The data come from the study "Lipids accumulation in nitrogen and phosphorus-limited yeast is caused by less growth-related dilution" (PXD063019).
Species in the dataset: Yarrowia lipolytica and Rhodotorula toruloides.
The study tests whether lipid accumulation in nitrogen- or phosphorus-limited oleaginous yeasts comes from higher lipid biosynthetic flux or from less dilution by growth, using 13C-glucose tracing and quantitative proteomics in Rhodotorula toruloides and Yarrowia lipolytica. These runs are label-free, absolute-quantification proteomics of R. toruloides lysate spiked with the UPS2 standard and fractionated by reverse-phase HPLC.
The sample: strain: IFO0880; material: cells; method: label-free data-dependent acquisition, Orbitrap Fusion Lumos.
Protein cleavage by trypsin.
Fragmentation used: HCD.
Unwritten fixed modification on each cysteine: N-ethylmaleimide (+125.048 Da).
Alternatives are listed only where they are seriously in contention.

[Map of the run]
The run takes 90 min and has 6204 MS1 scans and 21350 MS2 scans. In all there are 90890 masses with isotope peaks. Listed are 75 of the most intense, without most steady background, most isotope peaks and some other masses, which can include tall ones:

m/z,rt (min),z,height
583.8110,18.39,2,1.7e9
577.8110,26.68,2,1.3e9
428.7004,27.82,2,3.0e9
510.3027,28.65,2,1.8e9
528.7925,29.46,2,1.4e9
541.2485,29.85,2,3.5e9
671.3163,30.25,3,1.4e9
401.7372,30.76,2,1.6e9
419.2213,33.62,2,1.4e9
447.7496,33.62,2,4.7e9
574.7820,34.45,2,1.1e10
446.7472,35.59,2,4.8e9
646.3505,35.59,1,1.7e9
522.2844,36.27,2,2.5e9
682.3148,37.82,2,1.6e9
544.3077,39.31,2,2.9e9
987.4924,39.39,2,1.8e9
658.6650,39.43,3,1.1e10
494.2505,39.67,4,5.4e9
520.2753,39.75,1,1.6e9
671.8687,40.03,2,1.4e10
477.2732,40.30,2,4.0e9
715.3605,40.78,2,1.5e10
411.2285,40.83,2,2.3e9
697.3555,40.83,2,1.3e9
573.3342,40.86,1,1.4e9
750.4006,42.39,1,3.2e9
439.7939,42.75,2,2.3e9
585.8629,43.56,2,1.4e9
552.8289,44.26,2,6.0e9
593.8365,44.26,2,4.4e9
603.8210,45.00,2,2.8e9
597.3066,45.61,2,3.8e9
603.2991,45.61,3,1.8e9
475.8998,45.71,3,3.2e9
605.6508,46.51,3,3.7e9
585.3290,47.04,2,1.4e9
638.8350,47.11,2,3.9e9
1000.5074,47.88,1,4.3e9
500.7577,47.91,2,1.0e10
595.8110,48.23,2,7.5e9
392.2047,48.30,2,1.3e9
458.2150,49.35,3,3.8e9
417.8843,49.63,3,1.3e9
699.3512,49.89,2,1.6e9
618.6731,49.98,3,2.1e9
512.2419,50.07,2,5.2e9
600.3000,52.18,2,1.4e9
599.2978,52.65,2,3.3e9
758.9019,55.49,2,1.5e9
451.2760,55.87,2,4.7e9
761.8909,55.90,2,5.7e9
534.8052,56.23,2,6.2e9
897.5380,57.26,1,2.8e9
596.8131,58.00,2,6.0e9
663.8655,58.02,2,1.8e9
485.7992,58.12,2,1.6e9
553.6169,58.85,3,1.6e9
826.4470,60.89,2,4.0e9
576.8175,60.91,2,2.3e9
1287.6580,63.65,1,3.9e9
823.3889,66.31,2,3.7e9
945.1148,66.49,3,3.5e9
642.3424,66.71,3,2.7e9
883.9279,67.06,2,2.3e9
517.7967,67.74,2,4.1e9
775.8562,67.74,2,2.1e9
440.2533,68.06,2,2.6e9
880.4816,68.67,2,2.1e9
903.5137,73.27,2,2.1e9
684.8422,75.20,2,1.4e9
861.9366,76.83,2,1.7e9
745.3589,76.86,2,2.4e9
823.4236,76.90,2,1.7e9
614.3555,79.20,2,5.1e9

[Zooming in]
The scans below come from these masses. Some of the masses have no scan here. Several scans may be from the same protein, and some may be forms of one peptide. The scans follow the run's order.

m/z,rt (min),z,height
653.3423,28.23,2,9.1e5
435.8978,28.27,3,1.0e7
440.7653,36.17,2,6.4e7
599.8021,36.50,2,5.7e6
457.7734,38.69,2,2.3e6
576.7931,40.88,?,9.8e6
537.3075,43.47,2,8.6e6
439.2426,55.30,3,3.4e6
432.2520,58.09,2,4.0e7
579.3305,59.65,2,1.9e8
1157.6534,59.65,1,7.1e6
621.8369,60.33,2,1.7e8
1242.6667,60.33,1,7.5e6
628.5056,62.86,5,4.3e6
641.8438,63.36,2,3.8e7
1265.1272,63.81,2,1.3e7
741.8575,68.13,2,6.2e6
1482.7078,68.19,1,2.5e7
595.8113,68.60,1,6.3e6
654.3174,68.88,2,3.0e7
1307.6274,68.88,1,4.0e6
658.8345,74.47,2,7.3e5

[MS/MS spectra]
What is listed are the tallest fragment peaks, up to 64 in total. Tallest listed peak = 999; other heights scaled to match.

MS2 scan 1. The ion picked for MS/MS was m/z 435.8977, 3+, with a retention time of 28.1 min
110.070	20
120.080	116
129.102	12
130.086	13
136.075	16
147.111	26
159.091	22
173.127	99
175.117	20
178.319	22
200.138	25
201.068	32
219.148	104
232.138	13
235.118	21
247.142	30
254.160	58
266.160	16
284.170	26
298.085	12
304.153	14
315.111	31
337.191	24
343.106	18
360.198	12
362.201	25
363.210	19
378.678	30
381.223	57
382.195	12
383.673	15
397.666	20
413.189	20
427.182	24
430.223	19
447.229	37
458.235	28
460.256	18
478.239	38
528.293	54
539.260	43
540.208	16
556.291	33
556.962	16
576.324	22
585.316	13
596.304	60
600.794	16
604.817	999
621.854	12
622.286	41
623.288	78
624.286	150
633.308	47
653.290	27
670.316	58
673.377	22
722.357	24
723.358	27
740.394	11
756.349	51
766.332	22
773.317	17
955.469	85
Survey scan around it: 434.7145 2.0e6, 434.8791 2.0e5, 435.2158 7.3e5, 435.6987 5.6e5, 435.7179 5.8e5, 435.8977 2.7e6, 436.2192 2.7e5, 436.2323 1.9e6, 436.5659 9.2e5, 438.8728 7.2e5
ID: PPRPPQWSQGR
Probability correct: 99%
Protein: GDA1/CD39 (Nucleoside phosphatase) family-domain containing protein (FGENESH: predicted gene_1.534, A0A0K3C765)
Annotated peaks: 175.12 (y1) | 232.14 (y2) | 360.20 (y3) | 447.23 (y4) | 633.31 (y5) | 955.47 (y8) | 478.24 (y8²⁺) | 556.29 (y9²⁺) | 604.82 (y10²⁺) | 673.38 (b6) | 337.19 (b6²⁺) | 596.30 (y10-NH3²⁺) | 528.29 (b5-NH3) | 430.22 (p-NH3³⁺) | 254.16 (internal PR) | 576.32 (internal PRPPQ) | 159.09 (immonium W)

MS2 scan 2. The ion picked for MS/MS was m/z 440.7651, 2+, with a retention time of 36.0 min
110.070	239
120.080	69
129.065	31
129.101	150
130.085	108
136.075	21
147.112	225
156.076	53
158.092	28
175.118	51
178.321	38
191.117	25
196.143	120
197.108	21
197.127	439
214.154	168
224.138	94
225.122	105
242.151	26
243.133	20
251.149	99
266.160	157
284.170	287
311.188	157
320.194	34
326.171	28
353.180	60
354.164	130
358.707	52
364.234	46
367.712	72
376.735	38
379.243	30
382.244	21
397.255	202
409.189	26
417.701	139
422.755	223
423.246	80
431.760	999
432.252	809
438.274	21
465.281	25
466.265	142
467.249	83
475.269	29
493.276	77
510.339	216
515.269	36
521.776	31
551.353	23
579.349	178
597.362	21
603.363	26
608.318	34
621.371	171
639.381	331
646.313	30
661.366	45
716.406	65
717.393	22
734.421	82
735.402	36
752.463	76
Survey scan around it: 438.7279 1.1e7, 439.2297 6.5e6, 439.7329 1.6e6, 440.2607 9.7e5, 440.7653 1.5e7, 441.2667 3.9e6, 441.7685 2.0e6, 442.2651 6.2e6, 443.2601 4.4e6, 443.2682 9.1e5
ID: QLELLHK
Probability correct: 99%
Protein: Pre-mRNA-splicing factor RSE1 (FGENESH: predicted gene_7.187, A0A0K3CL64)
Annotated peaks: 147.11 (y1) | 284.17 (y2) | 397.26 (y3) | 510.34 (y4) | 639.38 (y5) | 320.19 (y5²⁺) | 752.46 (y6) | 376.74 (y6²⁺) | 242.15 (b2) | 597.36 (b5) | 734.42 (b6) | 367.71 (b6²⁺) | 129.10 (y1-H2O) | 130.09 (y1-NH3) | 266.16 (y2-H2O) | 379.24 (y3-H2O) | 621.37 (y5-H2O) | 311.19 (y5-H2O²⁺) | 224.14 (b2-H2O) | 225.12 (b2-NH3) | 353.18 (b3-H2O) | 354.16 (b3-NH3) | 466.27 (b4-H2O) | 467.25 (b4-NH3) | 579.35 (b5-H2O) | 716.41 (b6-H2O) | 717.39 (b6-NH3) | 358.71 (b6-H2O²⁺) | 214.15 (a2) | 431.76 (p-H2O²⁺) | 432.25 (p-NH3²⁺) | 243.13 (internal LE) | 251.15 (internal LH) | 364.23 (internal LLH) | 493.28 (internal ELLH) | 110.07 (immonium H)

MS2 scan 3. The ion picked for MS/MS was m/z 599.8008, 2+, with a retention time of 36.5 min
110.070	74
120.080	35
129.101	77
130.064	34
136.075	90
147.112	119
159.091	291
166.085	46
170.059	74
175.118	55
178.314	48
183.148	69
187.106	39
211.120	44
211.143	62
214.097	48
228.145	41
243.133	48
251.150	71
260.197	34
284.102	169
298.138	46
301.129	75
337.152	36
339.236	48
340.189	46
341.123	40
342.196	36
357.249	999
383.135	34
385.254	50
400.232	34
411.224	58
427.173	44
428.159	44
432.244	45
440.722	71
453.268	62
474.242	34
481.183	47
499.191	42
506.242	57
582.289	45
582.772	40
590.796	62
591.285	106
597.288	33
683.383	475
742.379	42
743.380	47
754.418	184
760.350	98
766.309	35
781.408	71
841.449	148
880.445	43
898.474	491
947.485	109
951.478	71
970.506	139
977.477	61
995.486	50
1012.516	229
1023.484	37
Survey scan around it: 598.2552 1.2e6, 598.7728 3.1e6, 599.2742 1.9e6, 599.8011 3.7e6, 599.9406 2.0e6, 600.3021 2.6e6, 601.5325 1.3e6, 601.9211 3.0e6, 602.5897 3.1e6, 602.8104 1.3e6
ID: WNGSAPNSPIR
Probability correct: 99%
Protein: Cell wall surface anchor family protein (FGENESH: predicted gene_12.136, A0A0K3CNQ7)
Annotated peaks: 175.12 (y1) | 385.25 (y3) | 683.38 (y6) | 342.20 (y6²⁺) | 754.42 (y7) | 841.45 (y8) | 898.47 (y9) | 1012.52 (y10) | 301.13 (b2) | 995.49 (y10-NH3) | 284.10 (b2-NH3) | 341.12 (b3-NH3) | 427.17 (b4-H2O) | 428.16 (b4-NH3) | 499.19 (b5-NH3) | 590.80 (p-H2O²⁺) | 591.29 (p-NH3²⁺) | 183.15 (internal PI-CO) | 211.14 (internal PI) | 159.09 (immonium W)

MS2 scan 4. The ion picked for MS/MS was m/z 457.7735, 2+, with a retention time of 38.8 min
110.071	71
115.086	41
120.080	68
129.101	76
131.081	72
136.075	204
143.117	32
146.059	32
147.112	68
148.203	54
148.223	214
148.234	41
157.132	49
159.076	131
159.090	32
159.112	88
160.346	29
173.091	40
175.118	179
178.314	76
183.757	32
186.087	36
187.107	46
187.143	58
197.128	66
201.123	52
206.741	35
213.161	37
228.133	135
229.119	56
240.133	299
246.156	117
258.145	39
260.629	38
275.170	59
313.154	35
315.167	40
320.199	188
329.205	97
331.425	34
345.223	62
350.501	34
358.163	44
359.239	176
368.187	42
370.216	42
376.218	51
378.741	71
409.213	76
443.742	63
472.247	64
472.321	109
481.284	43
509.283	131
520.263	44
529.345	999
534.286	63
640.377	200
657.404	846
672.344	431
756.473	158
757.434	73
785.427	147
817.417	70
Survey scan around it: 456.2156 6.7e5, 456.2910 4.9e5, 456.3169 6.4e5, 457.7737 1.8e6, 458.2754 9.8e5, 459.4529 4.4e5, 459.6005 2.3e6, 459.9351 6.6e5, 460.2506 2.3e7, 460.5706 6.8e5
ID: ASVQGIIAR
Probability correct: 99%
Protein: BY PROTMAP: gi|342321713|gb|EGU13645.1| Salivary gland secretion 1 [Rhodotorula glutinis ATCC 204091] (FGENESH: predicted gene_3.543, A0A0K3CGB1)
Annotated peaks: 175.12 (y1) | 246.16 (y2) | 359.24 (y3) | 472.32 (y4) | 529.35 (y5) | 657.40 (y6) | 329.21 (y6²⁺) | 756.47 (y7) | 378.74 (y7²⁺) | 159.08 (b2) | 258.15 (b3) | 640.38 (y6-NH3) | 240.13 (b3-H2O) | 368.19 (b4-H2O) | 131.08 (a2) | 159.11 (internal SV-CO) | 186.09 (internal QG) | 187.11 (internal SV) | 228.13 (internal VQ) | 315.17 (internal SVQ)

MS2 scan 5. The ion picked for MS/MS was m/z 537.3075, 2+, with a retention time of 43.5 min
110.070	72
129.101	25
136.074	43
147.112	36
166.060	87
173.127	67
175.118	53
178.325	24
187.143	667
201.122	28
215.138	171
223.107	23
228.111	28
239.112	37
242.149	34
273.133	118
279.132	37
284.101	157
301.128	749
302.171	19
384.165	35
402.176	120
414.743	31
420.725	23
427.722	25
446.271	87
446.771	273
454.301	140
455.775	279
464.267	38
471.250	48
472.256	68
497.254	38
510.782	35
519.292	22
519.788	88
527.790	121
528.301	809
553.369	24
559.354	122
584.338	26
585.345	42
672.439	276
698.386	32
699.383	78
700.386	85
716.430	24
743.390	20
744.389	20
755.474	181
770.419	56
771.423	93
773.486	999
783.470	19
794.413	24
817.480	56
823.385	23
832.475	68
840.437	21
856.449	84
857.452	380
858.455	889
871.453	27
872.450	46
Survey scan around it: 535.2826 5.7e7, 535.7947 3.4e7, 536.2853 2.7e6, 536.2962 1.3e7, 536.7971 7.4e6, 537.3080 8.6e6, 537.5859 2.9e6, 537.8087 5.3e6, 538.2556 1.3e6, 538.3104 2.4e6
ID: YHTLISAIR
Probability correct: 99%
Protein: Lincomycin-condensing protein lmbA (FGENESH: predicted gene_12.279, A0A0K3CMQ4)
Annotated peaks: 175.12 (y1) | 446.27 (y4) | 559.35 (y5) | 672.44 (y6) | 773.49 (y7) | 455.78 (y8²⁺) | 301.13 (b2) | 402.18 (b3) | 755.47 (y7-H2O) | 446.77 (y8-H2O²⁺) | 384.17 (b3-H2O) | 497.25 (b4-H2O) | 273.13 (a2) | 528.30 (p-H2O²⁺) | 173.13 (internal IS-CO) | 187.14 (internal TL-CO) | 201.12 (internal IS) | 215.14 (internal TL) | 239.11 (internal HT) | 110.07 (immonium H) | 136.07 (immonium Y)

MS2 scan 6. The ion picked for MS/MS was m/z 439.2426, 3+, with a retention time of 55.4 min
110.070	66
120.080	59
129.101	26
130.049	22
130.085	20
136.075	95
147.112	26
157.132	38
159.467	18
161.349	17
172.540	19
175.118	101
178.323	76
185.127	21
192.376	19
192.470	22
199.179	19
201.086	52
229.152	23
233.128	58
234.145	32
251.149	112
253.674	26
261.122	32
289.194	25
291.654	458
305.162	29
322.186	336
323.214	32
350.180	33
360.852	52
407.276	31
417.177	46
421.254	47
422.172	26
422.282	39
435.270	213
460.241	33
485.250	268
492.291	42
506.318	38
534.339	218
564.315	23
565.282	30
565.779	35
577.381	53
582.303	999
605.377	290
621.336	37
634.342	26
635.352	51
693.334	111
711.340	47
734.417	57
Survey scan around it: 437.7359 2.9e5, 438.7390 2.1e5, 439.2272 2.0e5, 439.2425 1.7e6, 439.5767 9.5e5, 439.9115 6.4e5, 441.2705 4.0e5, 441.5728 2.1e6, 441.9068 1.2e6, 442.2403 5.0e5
ID: LHALVAEPYFR
Probability correct: 99%
Protein: Endoplasmic oxidoreductin 1 (FGENESH: predicted gene_2.61, A0A0K3CCY4)
Annotated peaks: 175.12 (y1) | 485.25 (y3) | 582.30 (y4) | 291.65 (y4²⁺) | 711.34 (y5) | 251.15 (b2) | 322.19 (b3) | 435.27 (b4) | 534.34 (b5) | 605.38 (b6) | 734.42 (b7) | 305.16 (y2-NH3) | 693.33 (y5-H2O) | 407.28 (a4) | 577.38 (a6) | 157.13 (internal AL-CO) | 185.13 (internal AL) | 201.09 (internal AE) | 233.13 (internal PY-CO) | 261.12 (internal PY) | 421.25 (internal HALV) | 110.07 (immonium H) | 120.08 (immonium F) | 136.08 (immonium Y)

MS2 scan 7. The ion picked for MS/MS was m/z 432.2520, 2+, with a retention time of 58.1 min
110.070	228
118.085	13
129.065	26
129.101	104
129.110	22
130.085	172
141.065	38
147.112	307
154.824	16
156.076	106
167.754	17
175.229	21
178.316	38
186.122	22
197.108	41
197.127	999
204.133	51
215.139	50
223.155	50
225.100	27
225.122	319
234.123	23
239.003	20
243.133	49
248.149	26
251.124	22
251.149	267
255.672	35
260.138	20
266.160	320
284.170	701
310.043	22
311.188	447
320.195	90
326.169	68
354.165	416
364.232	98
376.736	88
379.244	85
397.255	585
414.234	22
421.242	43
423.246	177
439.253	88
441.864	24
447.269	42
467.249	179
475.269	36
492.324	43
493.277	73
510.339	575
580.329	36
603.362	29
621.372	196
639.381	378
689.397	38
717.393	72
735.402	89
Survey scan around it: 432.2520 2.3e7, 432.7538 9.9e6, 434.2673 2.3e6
Against scan 2, this peptide measures about 17.03 Da lighter. The peaks in common include that scan's y1, y2, y3, y4, y5, y5²⁺ and y6²⁺. Moved by the same mass: scan 2's b2 to 225.12, b5 to 580.33, b6 to 717.39.
ID: [Gln->pyro-Glu]-QLELLHK
Probability correct: 99%
Protein: Pre-mRNA-splicing factor RSE1 (FGENESH: predicted gene_7.187, A0A0K3CL64)
Annotated peaks: 147.11 (y1) | 284.17 (y2) | 397.26 (y3) | 510.34 (y4) | 255.67 (y4²⁺) | 639.38 (y5) | 320.20 (y5²⁺) | 376.74 (y6²⁺) | 225.12 (b2) | 354.17 (b3) | 467.25 (b4) | 580.33 (b5) | 717.39 (b6) | 129.10 (y1-H2O) | 130.09 (y1-NH3) | 266.16 (y2-H2O) | 379.24 (y3-H2O) | 492.32 (y4-H2O) | 621.37 (y5-H2O) | 311.19 (y5-H2O²⁺) | 197.13 (a2) | 326.17 (a3) | 439.25 (a4) | 689.40 (a6) | 423.25 (p-H2O²⁺) | 215.14 (internal LE-CO) | 223.16 (internal LH-CO) | 243.13 (internal LE) | 251.15 (internal LH) | 364.23 (internal LLH) | 493.28 (internal ELLH) | 110.07 (immonium H)

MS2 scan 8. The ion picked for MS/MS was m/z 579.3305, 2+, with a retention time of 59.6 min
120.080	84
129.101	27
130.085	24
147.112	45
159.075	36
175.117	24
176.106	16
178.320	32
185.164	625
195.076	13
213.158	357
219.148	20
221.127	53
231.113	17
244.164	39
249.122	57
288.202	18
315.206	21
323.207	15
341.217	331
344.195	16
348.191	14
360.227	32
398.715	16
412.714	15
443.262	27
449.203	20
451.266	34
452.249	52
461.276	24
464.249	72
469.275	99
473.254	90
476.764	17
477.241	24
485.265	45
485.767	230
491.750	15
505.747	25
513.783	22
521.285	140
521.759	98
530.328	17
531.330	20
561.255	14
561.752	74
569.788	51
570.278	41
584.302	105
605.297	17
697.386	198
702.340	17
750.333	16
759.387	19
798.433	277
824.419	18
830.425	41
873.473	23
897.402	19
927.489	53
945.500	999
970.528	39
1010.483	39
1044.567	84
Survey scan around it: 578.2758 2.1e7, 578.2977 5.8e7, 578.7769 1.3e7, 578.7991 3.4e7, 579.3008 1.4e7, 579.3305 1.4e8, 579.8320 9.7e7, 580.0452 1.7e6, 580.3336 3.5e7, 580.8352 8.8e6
ID: IVFTLDQPPK
Probability correct: 99%
Protein: cytochrome-b5 reductase (FGENESH: predicted gene_7.5, A0A0K3CDE6)
Annotated peaks: 147.11 (y1) | 244.16 (y2) | 341.22 (y3) | 469.28 (y4) | 584.30 (y5) | 697.39 (y6) | 798.43 (y7) | 945.50 (y8) | 473.25 (y8²⁺) | 1044.57 (y9) | 213.16 (b2) | 360.23 (b3) | 461.28 (b4) | 129.10 (y1-H2O) | 130.09 (y1-NH3) | 323.21 (y3-H2O) | 451.27 (y4-H2O) | 452.25 (y4-NH3) | 927.49 (y8-H2O) | 464.25 (y8-H2O²⁺) | 513.78 (y9-H2O²⁺) | 443.26 (b4-H2O) | 185.16 (a2) | 221.13 (internal FT-CO) | 231.11 (internal FT-H2O) | 249.12 (internal FT) | 348.19 (internal VFT) | 120.08 (immonium F)

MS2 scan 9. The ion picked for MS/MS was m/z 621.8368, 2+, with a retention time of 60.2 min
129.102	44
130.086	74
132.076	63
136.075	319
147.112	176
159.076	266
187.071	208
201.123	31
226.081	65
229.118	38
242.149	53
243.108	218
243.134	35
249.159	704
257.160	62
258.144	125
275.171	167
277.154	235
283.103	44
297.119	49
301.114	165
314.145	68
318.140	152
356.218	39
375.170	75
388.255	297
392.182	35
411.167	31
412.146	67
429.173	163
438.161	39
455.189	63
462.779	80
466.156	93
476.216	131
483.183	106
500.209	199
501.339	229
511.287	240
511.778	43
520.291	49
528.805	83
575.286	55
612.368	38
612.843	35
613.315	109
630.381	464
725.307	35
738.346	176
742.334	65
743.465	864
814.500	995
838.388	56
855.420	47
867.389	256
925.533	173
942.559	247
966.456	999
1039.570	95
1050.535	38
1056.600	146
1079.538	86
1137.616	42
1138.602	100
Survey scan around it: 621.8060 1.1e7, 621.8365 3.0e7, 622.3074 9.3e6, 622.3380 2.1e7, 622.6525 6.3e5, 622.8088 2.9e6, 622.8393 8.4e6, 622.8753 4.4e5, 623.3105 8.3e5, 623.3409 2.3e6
ID: DANQALEILQK
Probability correct: 85%
Other contenders: DANQALEIIQK (prob. 10%)
The sequence fits with Ile and with Leu.
Protein: Proteophosphoglycan ppg4 (FGENESH: predicted gene_6.334, A0A0K3CK08)
Annotated peaks under the best match: 147.11 (y1) | 275.17 (y2) | 388.26 (y3) | 501.34 (y4) | 630.38 (y5) | 743.47 (y6) | 814.50 (y7) | 942.56 (y8) | 1056.60 (y9) | 528.81 (y9²⁺) | 187.07 (b2) | 301.11 (b3) | 429.17 (b4) | 500.21 (b5) | 742.33 (b7) | 855.42 (b8) | 129.10 (y1-H2O) | 130.09 (y1-NH3) | 257.16 (y2-H2O) | 258.14 (y2-NH3) | 612.37 (y5-H2O) | 925.53 (y8-NH3) | 462.78 (y8-H2O²⁺) | 1039.57 (y9-NH3) | 520.29 (y9-NH3²⁺) | 283.10 (b3-H2O) | 412.15 (b4-NH3) | 483.18 (b5-NH3) | 725.31 (b7-NH3) | 838.39 (b8-NH3) | 1079.54 (b10-NH3) | 159.08 (a2) | 242.15 (internal LQ) | 243.11 (internal NQ) | 243.13 (internal LE) | 314.15 (internal ANQ) | 356.22 (internal LEI)

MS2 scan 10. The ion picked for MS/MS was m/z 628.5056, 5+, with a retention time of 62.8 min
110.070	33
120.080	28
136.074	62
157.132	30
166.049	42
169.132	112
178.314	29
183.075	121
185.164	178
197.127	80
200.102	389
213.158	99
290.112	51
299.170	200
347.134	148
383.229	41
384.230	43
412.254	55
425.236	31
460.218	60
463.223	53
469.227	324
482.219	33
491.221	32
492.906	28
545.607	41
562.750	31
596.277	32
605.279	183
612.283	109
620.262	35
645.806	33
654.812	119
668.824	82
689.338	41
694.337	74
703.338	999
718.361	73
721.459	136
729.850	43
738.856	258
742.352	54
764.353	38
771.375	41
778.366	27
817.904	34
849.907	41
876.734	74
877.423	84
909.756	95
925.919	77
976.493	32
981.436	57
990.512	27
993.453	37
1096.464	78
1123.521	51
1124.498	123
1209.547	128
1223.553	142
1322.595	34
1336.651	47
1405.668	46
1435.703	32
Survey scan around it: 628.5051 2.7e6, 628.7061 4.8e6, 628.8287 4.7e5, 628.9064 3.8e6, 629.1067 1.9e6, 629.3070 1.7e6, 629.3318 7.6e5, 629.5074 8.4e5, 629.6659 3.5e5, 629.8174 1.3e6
ID: no confident match

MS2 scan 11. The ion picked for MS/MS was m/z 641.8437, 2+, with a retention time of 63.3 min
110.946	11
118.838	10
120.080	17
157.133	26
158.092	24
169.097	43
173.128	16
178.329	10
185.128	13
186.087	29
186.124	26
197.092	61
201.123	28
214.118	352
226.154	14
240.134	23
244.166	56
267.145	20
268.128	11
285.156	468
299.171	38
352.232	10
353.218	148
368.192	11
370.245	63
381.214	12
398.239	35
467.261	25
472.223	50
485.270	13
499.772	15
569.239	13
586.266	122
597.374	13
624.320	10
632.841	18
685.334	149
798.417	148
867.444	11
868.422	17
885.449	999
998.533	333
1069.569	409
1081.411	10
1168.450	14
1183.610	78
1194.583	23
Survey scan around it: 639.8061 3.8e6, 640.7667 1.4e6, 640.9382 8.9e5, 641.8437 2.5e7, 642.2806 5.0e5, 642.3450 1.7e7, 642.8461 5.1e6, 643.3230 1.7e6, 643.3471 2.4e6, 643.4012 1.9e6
ID: VNAISLVNCPK
Probability correct: 99%
Protein: Adenylyl cyclase-associated protein (AAT19DRAFT_15337, A0A2T0A6Z2)
Annotated peaks: 244.17 (y2) | 472.22 (y3) | 586.27 (y4) | 685.33 (y5) | 798.42 (y6) | 885.45 (y7) | 998.53 (y8) | 499.77 (y8²⁺) | 1069.57 (y9) | 1183.61 (y10) | 214.12 (b2) | 285.16 (b3) | 398.24 (b4) | 485.27 (b5) | 226.15 (y2-H2O) | 569.24 (y4-NH3) | 867.44 (y7-H2O) | 868.42 (y7-NH3) | 197.09 (b2-NH3) | 267.15 (b3-H2O) | 268.13 (b3-NH3) | 381.21 (b4-NH3) | 467.26 (b5-H2O) | 186.12 (a2) | 370.25 (a4) | 632.84 (p-H2O²⁺) | 157.13 (internal AI-CO) | 158.09 (internal NA-CO) | 173.13 (internal IS-CO) | 185.13 (internal AI) | 186.09 (internal NA) | 201.12 (internal IS) | 299.17 (internal NAI)

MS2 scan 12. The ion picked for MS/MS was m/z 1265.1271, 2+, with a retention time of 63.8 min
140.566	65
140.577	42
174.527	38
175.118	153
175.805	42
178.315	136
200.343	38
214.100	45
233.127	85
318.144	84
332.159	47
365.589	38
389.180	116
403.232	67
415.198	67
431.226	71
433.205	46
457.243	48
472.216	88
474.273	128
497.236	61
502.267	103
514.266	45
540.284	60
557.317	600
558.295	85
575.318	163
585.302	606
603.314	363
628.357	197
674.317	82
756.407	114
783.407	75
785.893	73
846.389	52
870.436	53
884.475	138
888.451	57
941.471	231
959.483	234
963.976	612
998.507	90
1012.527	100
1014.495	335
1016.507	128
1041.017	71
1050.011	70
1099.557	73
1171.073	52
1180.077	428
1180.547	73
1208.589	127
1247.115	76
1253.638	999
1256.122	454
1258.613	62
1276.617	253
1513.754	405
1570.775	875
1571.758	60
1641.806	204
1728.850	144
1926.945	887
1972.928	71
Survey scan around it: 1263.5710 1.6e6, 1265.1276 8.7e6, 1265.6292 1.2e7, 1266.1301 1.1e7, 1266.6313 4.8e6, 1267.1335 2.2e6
ID: LGPYATPTSAGPYPGSQQQAPWVR
Probability correct: 99%
Protein: BHLH domain-containing protein (FGENESH: predicted gene_5.282, A0A0K3CI37)
Annotated peaks: 175.12 (y1) | 557.32 (y4) | 628.36 (y5) | 756.41 (y6) | 884.48 (y7) | 1012.53 (y8) | 1099.56 (y9) | 1253.64 (y11) | 1513.75 (y13) | 1570.78 (y14) | 785.89 (y14²⁺) | 1641.81 (y15) | 1728.85 (y16) | 1926.95 (y18) | 963.98 (y18²⁺) | 1014.50 (y19²⁺) | 1050.01 (y20²⁺) | 1180.08 (y22²⁺) | 1208.59 (y23²⁺) | 431.23 (b4) | 502.27 (b5) | 603.31 (b6) | 888.45 (b9) | 959.48 (b10) | 1016.51 (b11) | 1276.62 (b13) | 1972.93 (b20) | 540.28 (y4-NH3) | 1041.02 (y20-H2O²⁺) | 1171.07 (y22-H2O²⁺) | 585.30 (b6-H2O) | 783.41 (b8-H2O) | 870.44 (b9-H2O) | 941.47 (b10-H2O) | 998.51 (b11-H2O) | 1258.61 (b13-H2O) | 403.23 (a4) | 474.27 (a5) | 575.32 (a6) | 1256.12 (p-H2O²⁺) | 318.14 (internal GPY) | 332.16 (internal PYA) | 389.18 (internal GPYA) | 415.20 (internal GPYP) | 433.21 (internal PYAT) | 472.22 (internal SQQQ)

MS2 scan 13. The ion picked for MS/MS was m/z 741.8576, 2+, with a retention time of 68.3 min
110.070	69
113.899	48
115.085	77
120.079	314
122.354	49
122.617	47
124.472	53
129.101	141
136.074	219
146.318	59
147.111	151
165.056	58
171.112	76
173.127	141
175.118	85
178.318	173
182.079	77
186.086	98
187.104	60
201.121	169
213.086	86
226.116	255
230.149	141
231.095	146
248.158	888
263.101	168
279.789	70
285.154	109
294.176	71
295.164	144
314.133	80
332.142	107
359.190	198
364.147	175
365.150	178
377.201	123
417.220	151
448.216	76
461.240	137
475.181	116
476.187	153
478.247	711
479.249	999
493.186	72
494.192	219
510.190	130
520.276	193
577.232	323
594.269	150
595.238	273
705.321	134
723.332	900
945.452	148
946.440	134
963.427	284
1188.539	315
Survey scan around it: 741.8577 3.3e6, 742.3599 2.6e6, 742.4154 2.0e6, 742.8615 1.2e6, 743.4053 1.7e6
ID: VANYLGEDTPQIY
Probability correct: 85%
Other contenders: something unlisted (prob. 15%)
Protein: Pre-mRNA-splicing factor RSE1 (FGENESH: predicted gene_7.187, A0A0K3CL64)
Annotated peaks: 182.08 (y1) | 295.16 (y2) | 520.28 (y4) | 171.11 (b2) | 285.15 (b3) | 448.22 (b4) | 963.43 (b9) | 1188.54 (b11) | 136.07 (immonium Y)

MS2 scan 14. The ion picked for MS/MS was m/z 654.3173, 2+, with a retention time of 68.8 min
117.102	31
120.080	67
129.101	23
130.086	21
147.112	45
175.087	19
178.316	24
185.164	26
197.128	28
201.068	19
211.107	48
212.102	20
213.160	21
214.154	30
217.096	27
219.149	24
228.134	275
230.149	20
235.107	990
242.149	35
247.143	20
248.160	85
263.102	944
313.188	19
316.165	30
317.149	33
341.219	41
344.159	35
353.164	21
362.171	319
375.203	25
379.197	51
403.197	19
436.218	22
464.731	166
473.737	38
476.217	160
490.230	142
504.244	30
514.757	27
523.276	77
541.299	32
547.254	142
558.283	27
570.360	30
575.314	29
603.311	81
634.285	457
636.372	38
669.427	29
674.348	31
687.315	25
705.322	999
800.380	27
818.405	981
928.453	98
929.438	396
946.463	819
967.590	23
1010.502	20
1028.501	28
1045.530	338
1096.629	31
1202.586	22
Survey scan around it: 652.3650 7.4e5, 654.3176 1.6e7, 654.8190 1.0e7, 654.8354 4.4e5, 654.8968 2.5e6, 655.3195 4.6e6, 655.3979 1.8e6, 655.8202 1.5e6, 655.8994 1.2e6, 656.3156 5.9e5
ID: DFVQLASACTK
Probability correct: 99%
Protein: Adenylyl cyclase-associated protein (AAT19DRAFT_15337, A0A2T0A6Z2)
Annotated peaks: 147.11 (y1) | 248.16 (y2) | 476.22 (y3) | 547.25 (y4) | 634.29 (y5) | 705.32 (y6) | 353.16 (y6²⁺) | 818.41 (y7) | 946.46 (y8) | 473.74 (y8²⁺) | 1045.53 (y9) | 523.28 (y9²⁺) | 263.10 (b2) | 362.17 (b3) | 490.23 (b4) | 603.31 (b5) | 674.35 (b6) | 129.10 (y1-H2O) | 130.09 (y1-NH3) | 230.15 (y2-H2O) | 687.32 (y6-H2O) | 928.45 (y8-H2O) | 929.44 (y8-NH3) | 464.73 (y8-H2O²⁺) | 1028.50 (y9-NH3) | 514.76 (y9-NH3²⁺) | 344.16 (b3-H2O) | 235.11 (a2) | 575.31 (a5) | 214.15 (internal QL-CO) | 219.15 (internal FV-CO) | 228.13 (internal VQ) | 242.15 (internal QL) | 247.14 (internal FV) | 313.19 (internal QLA) | 341.22 (internal VQL) | 375.20 (internal FVQ) | 120.08 (immonium F)

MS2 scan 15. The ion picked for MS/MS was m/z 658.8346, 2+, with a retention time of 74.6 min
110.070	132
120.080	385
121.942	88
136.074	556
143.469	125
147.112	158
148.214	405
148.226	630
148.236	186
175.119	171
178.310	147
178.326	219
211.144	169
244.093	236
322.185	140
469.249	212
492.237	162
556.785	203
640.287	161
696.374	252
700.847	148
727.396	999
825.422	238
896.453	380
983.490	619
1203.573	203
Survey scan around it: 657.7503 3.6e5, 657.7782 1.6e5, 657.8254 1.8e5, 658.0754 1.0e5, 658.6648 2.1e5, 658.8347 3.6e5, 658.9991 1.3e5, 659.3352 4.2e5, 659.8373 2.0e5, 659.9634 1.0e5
ID: LGYSAEQVFRF
Probability correct: 99%
Protein: cytochrome-b5 reductase (FGENESH: predicted gene_7.5, A0A0K3CDE6)
Annotated peaks: 322.19 (y2) | 469.25 (y3) | 696.37 (y5) | 825.42 (y6) | 896.45 (y7) | 983.49 (y8) | 1203.57 (y10) | 492.24 (b5) | 120.08 (immonium F) | 136.07 (immonium Y)

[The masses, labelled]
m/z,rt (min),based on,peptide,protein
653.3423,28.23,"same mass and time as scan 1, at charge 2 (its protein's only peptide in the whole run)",PPRPPQWSQGR,GDA1/CD39 (Nucleoside phosphatase) family-domain containing protein (A0A0K3C765) (rests on one peptide)
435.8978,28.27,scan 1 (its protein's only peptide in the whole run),PPRPPQWSQGR,GDA1/CD39 (Nucleoside phosphatase) family-domain containing protein (A0A0K3C765) (rests on one peptide)
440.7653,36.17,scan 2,QLELLHK,Pre-mRNA-splicing factor RSE1 (A0A0K3CL64)
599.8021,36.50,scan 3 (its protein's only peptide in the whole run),WNGSAPNSPIR,Cell wall surface anchor family protein (A0A0K3CNQ7) (rests on one peptide)
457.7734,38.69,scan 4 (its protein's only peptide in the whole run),ASVQGIIAR,BY PROTMAP: gi|342321713|gb|EGU13645.1| Salivary gland secretion 1 [Rhodotorula glutinis ATCC 204091] (A0A0K3CGB1) (rests on one peptide)
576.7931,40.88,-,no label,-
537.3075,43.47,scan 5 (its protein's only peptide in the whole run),YHTLISAIR,Lincomycin-condensing protein lmbA (A0A0K3CMQ4) (rests on one peptide)
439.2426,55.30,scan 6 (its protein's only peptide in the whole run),LHALVAEPYFR,Endoplasmic oxidoreductin 1 (A0A0K3CCY4) (rests on one peptide)
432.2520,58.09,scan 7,[Gln->pyro-Glu]-QLELLHK,Pre-mRNA-splicing factor RSE1 (A0A0K3CL64)
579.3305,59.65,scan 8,IVFTLDQPPK,cytochrome-b5 reductase (A0A0K3CDE6)
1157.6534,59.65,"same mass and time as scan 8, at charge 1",IVFTLDQPPK,cytochrome-b5 reductase (A0A0K3CDE6)
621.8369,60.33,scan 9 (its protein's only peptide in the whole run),DANQALEILQK,Proteophosphoglycan ppg4 (A0A0K3CK08) (rests on one peptide)
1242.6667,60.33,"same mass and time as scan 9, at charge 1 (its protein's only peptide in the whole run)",DANQALEILQK,Proteophosphoglycan ppg4 (A0A0K3CK08) (rests on one peptide)
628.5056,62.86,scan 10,no label,-
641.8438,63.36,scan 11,VNAISLVNCPK,Adenylyl cyclase-associated protein (A0A2T0A6Z2)
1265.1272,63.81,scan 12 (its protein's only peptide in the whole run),LGPYATPTSAGPYPGSQQQAPWVR,BHLH domain-containing protein (A0A0K3CI37) (rests on one peptide)
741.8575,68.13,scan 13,VANYLGEDTPQIY,Pre-mRNA-splicing factor RSE1 (A0A0K3CL64)
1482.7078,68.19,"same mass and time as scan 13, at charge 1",VANYLGEDTPQIY,Pre-mRNA-splicing factor RSE1 (A0A0K3CL64)
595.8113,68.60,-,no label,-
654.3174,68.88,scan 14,DFVQLASACTK,Adenylyl cyclase-associated protein (A0A2T0A6Z2)
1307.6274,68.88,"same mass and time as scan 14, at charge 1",DFVQLASACTK,Adenylyl cyclase-associated protein (A0A2T0A6Z2)
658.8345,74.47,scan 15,LGYSAEQVFRF,cytochrome-b5 reductase (A0A0K3CDE6)

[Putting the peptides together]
- Scans 2, 7 and 13: 2 peptides of Pre-mRNA-splicing factor RSE1 (FGENESH: predicted gene_7.187, A0A0K3CL64). These scans cover residues 426-438 and 932-938 of its 1212 residues.
- Scans 8 and 15: 2 peptides of cytochrome-b5 reductase (FGENESH: predicted gene_7.5, A0A0K3CDE6). These scans cover residues 282-291 and 358-368 of its 368 residues.
- Scans 11 and 14: 2 peptides of Adenylyl cyclase-associated protein (AAT19DRAFT_15337, A0A2T0A6Z2). These scans cover residues 123-133 and 414-424 of its 525 residues.